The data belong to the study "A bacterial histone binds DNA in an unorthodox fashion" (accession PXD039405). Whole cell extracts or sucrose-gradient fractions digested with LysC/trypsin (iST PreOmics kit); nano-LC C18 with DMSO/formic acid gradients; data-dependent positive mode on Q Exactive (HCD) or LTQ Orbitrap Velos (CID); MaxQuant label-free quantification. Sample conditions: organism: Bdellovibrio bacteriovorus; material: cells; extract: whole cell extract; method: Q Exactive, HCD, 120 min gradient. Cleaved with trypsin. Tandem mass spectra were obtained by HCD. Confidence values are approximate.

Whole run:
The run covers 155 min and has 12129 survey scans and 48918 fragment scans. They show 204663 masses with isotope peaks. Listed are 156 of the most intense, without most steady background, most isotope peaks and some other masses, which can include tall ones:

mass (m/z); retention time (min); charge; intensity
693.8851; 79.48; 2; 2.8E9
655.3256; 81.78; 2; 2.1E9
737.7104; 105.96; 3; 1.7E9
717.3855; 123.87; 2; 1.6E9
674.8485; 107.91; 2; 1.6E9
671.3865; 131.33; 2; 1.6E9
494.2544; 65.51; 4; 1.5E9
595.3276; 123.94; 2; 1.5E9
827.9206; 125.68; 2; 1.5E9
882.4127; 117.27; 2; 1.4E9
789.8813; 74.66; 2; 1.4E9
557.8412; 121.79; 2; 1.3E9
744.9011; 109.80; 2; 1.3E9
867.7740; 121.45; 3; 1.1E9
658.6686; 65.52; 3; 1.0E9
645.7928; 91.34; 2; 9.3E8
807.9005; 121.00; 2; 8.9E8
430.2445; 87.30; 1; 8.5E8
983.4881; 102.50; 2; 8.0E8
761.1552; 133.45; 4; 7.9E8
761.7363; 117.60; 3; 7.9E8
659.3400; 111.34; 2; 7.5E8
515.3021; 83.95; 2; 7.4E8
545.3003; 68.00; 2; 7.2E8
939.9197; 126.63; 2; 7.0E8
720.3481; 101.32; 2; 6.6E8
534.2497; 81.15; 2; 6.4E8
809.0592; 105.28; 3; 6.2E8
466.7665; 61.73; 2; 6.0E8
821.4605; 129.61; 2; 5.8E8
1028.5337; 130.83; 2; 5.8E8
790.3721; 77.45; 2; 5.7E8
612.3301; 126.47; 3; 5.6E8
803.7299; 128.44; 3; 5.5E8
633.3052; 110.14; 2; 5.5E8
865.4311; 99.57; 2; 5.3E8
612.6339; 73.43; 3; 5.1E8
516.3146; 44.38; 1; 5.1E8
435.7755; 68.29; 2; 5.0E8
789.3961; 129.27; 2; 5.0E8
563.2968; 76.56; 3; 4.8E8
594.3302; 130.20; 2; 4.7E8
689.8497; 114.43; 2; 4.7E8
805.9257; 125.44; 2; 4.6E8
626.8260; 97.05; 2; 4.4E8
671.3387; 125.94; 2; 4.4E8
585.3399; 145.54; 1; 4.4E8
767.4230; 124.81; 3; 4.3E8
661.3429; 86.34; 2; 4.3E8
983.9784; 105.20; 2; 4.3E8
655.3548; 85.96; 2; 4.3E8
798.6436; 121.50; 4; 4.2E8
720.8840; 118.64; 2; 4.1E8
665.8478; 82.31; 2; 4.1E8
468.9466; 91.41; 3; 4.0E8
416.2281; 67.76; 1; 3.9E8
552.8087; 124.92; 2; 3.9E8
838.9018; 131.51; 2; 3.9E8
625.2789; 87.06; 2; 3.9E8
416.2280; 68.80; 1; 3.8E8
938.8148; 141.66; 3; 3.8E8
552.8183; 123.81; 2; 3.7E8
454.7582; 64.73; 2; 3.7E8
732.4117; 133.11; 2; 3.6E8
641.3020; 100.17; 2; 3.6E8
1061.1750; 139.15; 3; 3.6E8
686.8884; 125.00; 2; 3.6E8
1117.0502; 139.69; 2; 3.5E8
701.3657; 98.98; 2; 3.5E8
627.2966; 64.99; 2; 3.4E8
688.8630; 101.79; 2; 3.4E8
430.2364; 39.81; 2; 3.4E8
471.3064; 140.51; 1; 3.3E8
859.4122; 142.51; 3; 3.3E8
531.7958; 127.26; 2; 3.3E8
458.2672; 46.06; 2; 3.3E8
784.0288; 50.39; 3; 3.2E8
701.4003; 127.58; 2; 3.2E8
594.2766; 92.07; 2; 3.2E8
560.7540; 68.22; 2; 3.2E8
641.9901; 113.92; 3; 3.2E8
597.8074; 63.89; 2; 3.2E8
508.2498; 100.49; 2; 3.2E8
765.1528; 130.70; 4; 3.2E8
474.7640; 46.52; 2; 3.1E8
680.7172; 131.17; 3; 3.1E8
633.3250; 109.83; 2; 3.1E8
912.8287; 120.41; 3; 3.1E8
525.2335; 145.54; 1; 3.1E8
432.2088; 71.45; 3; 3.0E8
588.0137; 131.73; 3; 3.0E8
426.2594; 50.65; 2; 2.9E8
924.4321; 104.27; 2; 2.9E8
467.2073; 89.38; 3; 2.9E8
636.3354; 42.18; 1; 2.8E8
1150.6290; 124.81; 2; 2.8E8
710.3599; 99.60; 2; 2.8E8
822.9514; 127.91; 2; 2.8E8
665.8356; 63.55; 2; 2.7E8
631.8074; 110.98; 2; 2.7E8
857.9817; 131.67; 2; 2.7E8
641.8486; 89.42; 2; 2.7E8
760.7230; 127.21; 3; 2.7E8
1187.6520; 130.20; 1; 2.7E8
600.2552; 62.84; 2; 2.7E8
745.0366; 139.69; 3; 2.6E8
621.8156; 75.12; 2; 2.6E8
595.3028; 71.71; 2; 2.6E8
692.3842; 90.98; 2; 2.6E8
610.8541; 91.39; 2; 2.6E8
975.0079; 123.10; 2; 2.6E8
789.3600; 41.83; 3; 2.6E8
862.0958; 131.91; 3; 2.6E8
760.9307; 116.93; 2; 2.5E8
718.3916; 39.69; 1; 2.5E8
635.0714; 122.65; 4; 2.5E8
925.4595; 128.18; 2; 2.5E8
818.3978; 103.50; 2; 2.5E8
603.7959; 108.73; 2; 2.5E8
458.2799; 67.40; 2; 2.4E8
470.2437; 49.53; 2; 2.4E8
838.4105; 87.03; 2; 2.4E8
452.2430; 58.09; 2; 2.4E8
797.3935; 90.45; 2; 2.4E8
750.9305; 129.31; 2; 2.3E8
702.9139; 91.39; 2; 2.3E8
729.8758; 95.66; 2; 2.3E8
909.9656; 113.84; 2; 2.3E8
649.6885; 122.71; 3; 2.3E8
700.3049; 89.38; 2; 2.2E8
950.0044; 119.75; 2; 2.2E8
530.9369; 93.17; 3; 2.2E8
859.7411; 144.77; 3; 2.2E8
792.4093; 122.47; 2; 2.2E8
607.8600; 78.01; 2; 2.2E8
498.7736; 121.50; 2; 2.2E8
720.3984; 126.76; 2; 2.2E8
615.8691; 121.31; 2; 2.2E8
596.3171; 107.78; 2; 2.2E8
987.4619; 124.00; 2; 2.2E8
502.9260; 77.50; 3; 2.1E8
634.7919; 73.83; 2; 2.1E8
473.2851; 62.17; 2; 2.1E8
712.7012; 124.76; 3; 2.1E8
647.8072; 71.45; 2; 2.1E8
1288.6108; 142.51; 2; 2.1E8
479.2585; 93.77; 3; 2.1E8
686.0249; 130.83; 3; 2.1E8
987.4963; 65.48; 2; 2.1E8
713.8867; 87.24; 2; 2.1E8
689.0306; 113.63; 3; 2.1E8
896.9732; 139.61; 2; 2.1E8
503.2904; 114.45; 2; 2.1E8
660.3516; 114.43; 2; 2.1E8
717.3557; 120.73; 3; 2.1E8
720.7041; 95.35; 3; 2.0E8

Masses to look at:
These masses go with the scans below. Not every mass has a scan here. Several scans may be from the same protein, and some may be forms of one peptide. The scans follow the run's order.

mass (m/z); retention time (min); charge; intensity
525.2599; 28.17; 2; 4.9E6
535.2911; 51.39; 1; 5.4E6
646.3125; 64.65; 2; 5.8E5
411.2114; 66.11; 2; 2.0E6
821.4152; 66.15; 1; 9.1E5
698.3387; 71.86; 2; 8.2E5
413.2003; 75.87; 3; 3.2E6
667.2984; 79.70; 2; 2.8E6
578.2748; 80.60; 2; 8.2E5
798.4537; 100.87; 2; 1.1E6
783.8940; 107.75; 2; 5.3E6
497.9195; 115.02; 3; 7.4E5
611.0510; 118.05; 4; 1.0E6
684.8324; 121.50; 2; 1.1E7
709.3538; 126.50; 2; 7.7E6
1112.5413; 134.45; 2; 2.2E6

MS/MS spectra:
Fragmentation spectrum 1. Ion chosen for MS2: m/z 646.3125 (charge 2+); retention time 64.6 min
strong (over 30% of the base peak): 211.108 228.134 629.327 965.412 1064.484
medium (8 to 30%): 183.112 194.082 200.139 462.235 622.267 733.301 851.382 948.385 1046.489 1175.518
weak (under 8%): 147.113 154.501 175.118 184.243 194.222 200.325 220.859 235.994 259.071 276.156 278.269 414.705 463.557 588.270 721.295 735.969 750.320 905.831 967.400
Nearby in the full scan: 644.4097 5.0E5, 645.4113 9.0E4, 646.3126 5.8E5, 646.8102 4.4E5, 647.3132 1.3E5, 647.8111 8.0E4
Possible identities:
* VQVNTQC[Carbamidomethyl]WEK (prob. 90%)
Explained peaks: 147.113 (y1), 200.139 (a2), 211.108 (b2-NH3), 228.134 (b2), 276.156 (y2), 462.235 (y3), 622.267 (y4), 733.301 (y5-NH3), 750.320 (y5), 948.385 (y7-NH3), 965.412 (y7), 1064.484 (y8), 1175.518 (y9-NH3)

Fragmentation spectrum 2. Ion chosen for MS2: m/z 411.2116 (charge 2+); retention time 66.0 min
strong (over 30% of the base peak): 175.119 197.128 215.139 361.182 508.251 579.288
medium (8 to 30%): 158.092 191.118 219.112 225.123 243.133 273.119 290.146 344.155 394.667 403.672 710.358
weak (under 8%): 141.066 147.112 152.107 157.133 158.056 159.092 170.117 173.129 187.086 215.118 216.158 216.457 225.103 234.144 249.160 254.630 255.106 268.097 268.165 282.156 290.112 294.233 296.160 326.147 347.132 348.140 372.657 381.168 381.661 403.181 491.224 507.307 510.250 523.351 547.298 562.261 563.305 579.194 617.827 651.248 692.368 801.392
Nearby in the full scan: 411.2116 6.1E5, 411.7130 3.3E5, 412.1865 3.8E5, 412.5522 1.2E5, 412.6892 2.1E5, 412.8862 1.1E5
Possible identities:
* ELAFADR (prob. 99%)
Explained peaks: 158.092 (y1-NH3), 175.119 (y1), 191.118 (AF-CO internal), 215.139 (a2), 219.112 (AF internal), 225.123 (b2-H2O), 243.133 (b2), 254.630 (y4++), 273.119 (y2-NH3), 290.146 (y2), 296.160 (b3-H2O), 344.155 (y3-NH3), 361.182 (y3), 491.224 (y4-NH3), 508.251 (y4), 562.261 (y5-NH3), 579.288 (y5), 692.368 (y6)

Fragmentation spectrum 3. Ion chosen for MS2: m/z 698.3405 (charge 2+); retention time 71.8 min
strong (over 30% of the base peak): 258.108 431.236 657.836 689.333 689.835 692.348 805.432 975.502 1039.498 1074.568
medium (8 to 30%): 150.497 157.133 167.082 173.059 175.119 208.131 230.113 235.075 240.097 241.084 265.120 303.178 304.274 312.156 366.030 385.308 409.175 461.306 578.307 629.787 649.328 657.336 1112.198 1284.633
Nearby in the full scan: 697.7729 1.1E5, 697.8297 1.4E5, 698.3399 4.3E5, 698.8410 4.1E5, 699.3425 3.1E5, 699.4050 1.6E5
Possible identities:
* QEVSM[Oxidation]LNFQQR (prob. 99%)
Explained peaks: 175.119 (y1), 230.113 (a2), 235.075 (SM[Oxidation] internal), 240.097 (b2-H2O), 241.084 (b2-NH3), 258.108 (b2), 303.178 (y2), 431.236 (y3), 578.307 (y4), 689.333 (parent-H2O++), 692.348 (y5), 805.432 (y6), 975.502 (y8-CH4SO), 1039.498 (y8), 1074.568 (y9-CH4SO)

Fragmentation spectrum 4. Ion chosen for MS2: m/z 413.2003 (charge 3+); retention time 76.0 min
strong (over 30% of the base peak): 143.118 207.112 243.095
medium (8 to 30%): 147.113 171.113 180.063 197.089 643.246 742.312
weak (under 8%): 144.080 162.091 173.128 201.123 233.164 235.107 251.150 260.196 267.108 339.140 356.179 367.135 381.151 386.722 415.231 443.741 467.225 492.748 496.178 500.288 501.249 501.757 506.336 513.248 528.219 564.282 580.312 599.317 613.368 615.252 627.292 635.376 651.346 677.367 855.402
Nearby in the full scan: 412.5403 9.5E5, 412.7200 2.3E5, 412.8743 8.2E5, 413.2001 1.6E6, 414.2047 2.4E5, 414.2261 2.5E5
Possible identities: not identified

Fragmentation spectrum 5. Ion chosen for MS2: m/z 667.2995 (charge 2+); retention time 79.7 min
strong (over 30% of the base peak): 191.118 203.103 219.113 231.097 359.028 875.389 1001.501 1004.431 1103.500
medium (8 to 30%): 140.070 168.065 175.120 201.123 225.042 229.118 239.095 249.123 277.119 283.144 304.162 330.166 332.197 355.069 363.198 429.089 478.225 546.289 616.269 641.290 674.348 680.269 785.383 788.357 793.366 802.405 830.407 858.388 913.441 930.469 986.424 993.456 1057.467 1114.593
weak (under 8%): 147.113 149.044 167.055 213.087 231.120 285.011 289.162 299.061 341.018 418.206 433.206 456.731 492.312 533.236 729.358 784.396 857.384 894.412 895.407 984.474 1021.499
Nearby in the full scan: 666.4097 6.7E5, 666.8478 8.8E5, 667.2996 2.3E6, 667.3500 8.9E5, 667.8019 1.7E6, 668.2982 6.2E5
Possible identities:
* TEVESFYDSTR (prob. 99%)
Explained peaks: 175.120 (y1), 201.123 (EV-CO internal), 203.103 (a2), 213.087 (b2-H2O), 229.118 (EV internal), 231.097 (b2), 330.166 (b3), 363.198 (y3), 478.225 (y4), 641.290 (y5), 788.357 (y6), 857.384 (y7-H2O), 875.389 (y7), 986.424 (y8-H2O), 1004.431 (y8), 1103.500 (y9)

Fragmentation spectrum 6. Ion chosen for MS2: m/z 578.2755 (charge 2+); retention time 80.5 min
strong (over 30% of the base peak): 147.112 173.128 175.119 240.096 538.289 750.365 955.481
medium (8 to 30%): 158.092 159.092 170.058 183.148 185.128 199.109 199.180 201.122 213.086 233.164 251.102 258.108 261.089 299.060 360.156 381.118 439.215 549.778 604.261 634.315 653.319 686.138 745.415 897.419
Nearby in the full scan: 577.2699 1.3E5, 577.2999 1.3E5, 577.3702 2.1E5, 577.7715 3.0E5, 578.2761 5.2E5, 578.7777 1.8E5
Possible identities:
* EQFPDVYEK as its M+1 isotope (prob. 99%)
Explained peaks: 147.112 (y1), 213.086 (PD internal), 240.096 (b2-H2O), 258.108 (b2), 360.156 (FPD internal), 439.215 (y3), 538.289 (y4), 604.261 (PDVYE internal), 653.319 (y5), 750.365 (y6), 897.419 (y7)

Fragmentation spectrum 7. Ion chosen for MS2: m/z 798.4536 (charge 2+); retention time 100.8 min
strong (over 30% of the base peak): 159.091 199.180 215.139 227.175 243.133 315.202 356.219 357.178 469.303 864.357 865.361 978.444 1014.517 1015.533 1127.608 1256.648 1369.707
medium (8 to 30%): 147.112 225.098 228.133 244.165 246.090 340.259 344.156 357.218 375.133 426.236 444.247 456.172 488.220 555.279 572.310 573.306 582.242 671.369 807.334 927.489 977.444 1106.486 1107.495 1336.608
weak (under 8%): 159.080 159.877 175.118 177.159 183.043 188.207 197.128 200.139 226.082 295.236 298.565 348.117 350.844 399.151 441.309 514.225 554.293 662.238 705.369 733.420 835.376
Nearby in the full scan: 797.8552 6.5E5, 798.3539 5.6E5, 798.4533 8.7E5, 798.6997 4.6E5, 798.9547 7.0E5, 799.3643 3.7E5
Possible identities:
* ILLEISQQVQEPAK (prob. 99%)
Explained peaks: 147.112 (y1), 199.180 (a2), 200.139 (y2-H2O), 227.175 (b2), 228.133 (QV internal), 315.202 (y3), 340.259 (b3), 344.156 (SQQ internal), 356.219 (LLE internal), 426.236 (y4-H2O), 441.309 (a4), 444.247 (y4), 469.303 (b4), 554.293 (y5-H2O), 555.279 (y5-NH3), 572.310 (y5), 671.369 (y6), 927.489 (y8), 1014.517 (y9), 1127.608 (y10), 1256.648 (y11), 1369.707 (y12)
Likely co-fragmented peptide: LENMEIGPEGDMMK (2+, m/z 797.35): 243.133 (b2), 357.178 (b3), 488.220 (b4), 807.334 (y7), 864.357 (y8), 977.444 (y9), 1106.486 (y10)

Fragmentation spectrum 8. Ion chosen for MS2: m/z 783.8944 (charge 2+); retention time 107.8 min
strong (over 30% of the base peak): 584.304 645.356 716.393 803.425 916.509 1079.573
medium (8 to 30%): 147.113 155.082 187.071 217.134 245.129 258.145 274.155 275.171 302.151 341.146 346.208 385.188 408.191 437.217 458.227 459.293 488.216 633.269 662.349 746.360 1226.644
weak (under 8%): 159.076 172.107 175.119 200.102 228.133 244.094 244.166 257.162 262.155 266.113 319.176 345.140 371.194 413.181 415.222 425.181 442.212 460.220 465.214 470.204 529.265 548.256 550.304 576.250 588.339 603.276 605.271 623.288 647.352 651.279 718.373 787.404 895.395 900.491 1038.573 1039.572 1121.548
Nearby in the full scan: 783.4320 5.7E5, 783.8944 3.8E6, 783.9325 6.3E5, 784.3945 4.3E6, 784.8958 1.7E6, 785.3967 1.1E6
Possible identities:
* GEGPFYLSAGEIAQK (prob. 99%)
Explained peaks: 147.113 (y1), 155.082 (GP internal), 159.076 (a2), 172.107 (AQ-CO internal), 187.071 (b2), 200.102 (AQ internal), 217.134 (PF-CO internal), 244.094 (b3), 245.129 (PF internal), 257.162 (y2-H2O), 258.145 (y2-NH3), 275.171 (y2), 302.151 (GPF internal), 341.146 (b4), 345.140 (SAGE internal), 346.208 (y3), 371.194 (AGEI internal), 408.191 (PFY internal), 459.293 (y4), 460.220 (a5), 465.214 (GPFY internal), 470.204 (b5-H2O), 488.216 (b5), 588.339 (y5), 633.269 (b6-H2O), 645.356 (y6), 651.279 (b6), 662.349 (y12++), 716.393 (y7), 803.425 (y8), 916.509 (y9), 1079.573 (y10), 1226.644 (y11)

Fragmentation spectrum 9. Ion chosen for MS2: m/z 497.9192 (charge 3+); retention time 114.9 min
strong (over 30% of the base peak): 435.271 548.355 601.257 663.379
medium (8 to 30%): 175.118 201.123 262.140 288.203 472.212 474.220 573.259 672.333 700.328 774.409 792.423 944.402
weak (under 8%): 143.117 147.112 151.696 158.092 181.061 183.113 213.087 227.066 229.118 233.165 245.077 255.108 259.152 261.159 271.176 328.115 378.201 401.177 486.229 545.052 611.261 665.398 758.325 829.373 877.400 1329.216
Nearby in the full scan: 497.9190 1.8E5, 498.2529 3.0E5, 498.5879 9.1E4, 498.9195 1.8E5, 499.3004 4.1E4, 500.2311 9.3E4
Possible identities:
* DREAEVEDLFLR (prob. 99%)
Explained peaks: 158.092 (y1-NH3), 175.118 (y1), 201.123 (EV-CO internal), 227.066 (ED-H2O internal), 229.118 (EV internal), 233.165 (LF-CO internal), 245.077 (ED internal), 255.108 (b2-NH3), 261.159 (LF internal), 271.176 (y2-NH3), 288.203 (y2), 401.177 (b3), 435.271 (y3), 472.212 (b4), 486.229 (REAE internal), 548.355 (y4), 573.259 (a5), 601.257 (b5), 663.379 (y5), 672.333 (a6), 700.328 (b6), 774.409 (y6-H2O), 792.423 (y6), 829.373 (b7), 944.402 (b8)

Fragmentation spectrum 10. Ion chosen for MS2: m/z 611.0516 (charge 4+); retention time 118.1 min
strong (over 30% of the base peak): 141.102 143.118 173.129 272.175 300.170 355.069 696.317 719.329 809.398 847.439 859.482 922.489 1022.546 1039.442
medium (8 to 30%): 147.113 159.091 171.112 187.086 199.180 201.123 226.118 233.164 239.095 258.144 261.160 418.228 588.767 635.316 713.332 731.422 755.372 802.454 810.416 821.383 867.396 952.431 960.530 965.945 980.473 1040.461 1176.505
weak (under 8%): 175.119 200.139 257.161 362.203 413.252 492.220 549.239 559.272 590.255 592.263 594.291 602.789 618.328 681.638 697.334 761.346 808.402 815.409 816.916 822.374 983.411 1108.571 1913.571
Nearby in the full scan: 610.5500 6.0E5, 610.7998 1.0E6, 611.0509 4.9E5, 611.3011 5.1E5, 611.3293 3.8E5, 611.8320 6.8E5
Possible identities:
* GLIPQHEDLFIHSMADWSSQK as its M+2 isotope (prob. 99%)
Explained peaks: 143.118 (a2), 147.113 (y1), 159.091 (imm(W)), 171.112 (b2), 257.161 (y2-H2O), 258.144 (y2-NH3), 362.203 (y3), 492.220 (PQHE internal), 588.767 (y10++), 635.316 (y5), 719.329 (y18+++), 821.383 (y7), 952.431 (y8), 965.945 (y16++), 1039.442 (y9), 1176.505 (y10)

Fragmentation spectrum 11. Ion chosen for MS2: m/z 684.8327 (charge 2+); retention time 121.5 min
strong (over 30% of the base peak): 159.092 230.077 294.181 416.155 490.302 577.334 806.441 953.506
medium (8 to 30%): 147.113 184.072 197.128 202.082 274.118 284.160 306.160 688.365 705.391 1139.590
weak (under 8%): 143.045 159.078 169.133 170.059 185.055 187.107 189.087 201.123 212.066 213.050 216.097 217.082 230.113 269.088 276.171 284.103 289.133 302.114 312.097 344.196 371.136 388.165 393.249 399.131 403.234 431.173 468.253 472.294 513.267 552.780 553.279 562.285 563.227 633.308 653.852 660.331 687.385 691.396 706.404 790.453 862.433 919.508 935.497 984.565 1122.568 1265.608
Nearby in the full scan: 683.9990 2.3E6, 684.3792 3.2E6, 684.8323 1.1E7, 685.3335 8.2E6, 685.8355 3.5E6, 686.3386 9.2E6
Possible identities:
* NDWFTQSPVFK (prob. 99%)
Explained peaks: 147.113 (y1), 159.092 (imm(W)), 169.133 (PV-CO internal), 197.128 (PV internal), 202.082 (a2), 212.066 (b2-H2O), 213.050 (b2-NH3), 216.097 (QS internal), 230.077 (b2), 230.113 (TQ internal), 274.118 (DW-CO internal), 276.171 (y2-H2O), 284.160 (SPV internal), 294.181 (y2), 302.114 (DW internal), 344.196 (y6-H2O++), 388.165 (a3), 393.249 (y3), 399.131 (b3-NH3), 416.155 (b3), 468.253 (y8-H2O++), 472.294 (y4-H2O), 490.302 (y4), 563.227 (b4), 577.334 (y5), 687.385 (y6-H2O), 688.365 (y6-NH3), 705.391 (y6), 806.441 (y7), 935.497 (y8-H2O), 953.506 (y8), 1122.568 (y9-NH3), 1139.590 (y9)

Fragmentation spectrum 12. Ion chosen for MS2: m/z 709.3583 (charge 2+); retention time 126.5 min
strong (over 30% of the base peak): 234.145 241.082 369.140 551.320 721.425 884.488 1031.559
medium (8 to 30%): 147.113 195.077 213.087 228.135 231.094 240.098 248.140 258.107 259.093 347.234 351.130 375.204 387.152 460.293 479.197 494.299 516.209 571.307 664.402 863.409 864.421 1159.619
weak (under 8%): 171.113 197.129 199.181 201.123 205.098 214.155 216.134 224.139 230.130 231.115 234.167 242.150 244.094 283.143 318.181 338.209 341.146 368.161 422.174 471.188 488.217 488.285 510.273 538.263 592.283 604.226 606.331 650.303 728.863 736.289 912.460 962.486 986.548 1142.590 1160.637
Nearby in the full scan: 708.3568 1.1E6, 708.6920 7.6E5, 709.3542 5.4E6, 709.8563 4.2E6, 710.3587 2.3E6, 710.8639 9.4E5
Possible identities:
* EEQFYGLGFLSK (prob. 90%)
Explained peaks: 147.113 (y1), 171.113 (GL internal), 201.123 (LS internal), 205.098 (GF internal), 216.134 (y2-H2O), 228.135 (GLG internal), 234.145 (y2), 240.098 (EQ-H2O internal), 241.082 (b2-H2O), 258.107 (EQ internal), 259.093 (b2), 318.181 (LGF internal), 368.161 (FYG internal), 369.140 (b3-H2O), 375.204 (GLGF internal), 387.152 (b3), 494.299 (y4), 516.209 (b4-H2O), 551.320 (y5), 571.307 (y10-H2O++), 664.402 (y6), 721.425 (y7), 736.289 (b6-H2O), 884.488 (y8), 1031.559 (y9), 1142.590 (y10-NH3), 1159.619 (y10)

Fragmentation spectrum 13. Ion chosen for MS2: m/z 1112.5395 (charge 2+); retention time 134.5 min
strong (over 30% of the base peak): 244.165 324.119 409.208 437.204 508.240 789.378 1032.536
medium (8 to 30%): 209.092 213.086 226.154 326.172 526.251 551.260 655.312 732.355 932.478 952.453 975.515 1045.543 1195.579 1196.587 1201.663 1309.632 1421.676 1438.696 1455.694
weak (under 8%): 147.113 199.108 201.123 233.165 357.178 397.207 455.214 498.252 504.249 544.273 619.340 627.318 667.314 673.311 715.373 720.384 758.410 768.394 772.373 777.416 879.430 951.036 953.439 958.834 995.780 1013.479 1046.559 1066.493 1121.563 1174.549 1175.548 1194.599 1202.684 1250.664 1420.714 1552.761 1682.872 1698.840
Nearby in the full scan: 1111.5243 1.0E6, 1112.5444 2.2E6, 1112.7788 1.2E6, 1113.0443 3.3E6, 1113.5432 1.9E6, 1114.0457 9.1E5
Possible identities:
* EPDLAFLENYGPTGTFIDPK (prob. 99%)
Explained peaks: 147.113 (y1), 199.108 (a2), 209.092 (b2-H2O), 213.086 (PD internal), 226.154 (y2-H2O), 244.165 (y2), 324.119 (b3-H2O), 326.172 (PDL internal), 357.178 (LEN internal), 397.207 (PDLA internal), 437.204 (b4-H2O), 455.214 (b4), 498.252 (a5), 508.240 (b5-H2O), 526.251 (b5), 544.273 (PDLAF internal), 619.340 (y5), 655.312 (y12++), 673.311 (b6), 720.384 (y6), 768.394 (b7-H2O), 777.416 (y7), 975.515 (y9), 1032.536 (y10), 1174.549 (b10-H2O), 1175.548 (b10-NH3), 1195.579 (y11), 1309.632 (y12), 1421.676 (y13-NH3), 1438.696 (y13), 1698.840 (y15)

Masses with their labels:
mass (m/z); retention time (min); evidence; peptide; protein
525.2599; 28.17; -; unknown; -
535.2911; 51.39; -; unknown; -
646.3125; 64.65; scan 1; VQVNTQC[Carbamidomethyl]WEK; Uncharacterized protein (Q6MND9)
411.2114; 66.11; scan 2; ELAFADR; Uncharacterized protein (Q6MND9)
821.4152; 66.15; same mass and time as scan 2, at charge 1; ELAFADR; Uncharacterized protein (Q6MND9)
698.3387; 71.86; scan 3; QEVSM[Oxidation]LNFQQR; Uncharacterized protein (Q6MND9)
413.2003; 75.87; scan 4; unknown; -
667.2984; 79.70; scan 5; TEVESFYDSTR; fliL
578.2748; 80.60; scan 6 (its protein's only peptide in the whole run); EQFPDVYEK as its M+1 isotope; phnD (rests on one peptide)
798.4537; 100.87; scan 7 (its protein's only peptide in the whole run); ILLEISQQVQEPAK; phnD (rests on one peptide)
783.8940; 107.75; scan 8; GEGPFYLSAGEIAQK; Uncharacterized protein (Q6MND9)
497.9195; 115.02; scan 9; DREAEVEDLFLR; fliL
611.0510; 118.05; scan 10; GLIPQHEDLFIHSMADWSSQK as its M+2 isotope; fliL
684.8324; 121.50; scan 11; NDWFTQSPVFK; Uncharacterized protein (Q6MND9)
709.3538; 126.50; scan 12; EEQFYGLGFLSK; Uncharacterized protein (Q6MND9)
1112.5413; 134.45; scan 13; EPDLAFLENYGPTGTFIDPK; Uncharacterized protein (Q6MND9)

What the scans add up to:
- Scans 1, 2, 3, 8, 11, 12 and 13: 7 peptides of Uncharacterized protein (Bd1319, Q6MND9). These scans cover residues 37-47, 54-60, 170-181, 233-242, 247-277 and 281-295 of its 310 residues.
- Scans 5, 9 and 10: 3 peptides of Flagellar protein FliL (fliL, Q6MPP4). These scans cover residues 159-179, 186-196 and 242-253 of its 301 residues.
- Scans 6 and 7: 2 peptides of Phosphonates-binding protein (phnD, Q6MQZ9). These scans cover residues 215-223 and 292-305 of its 305 residues.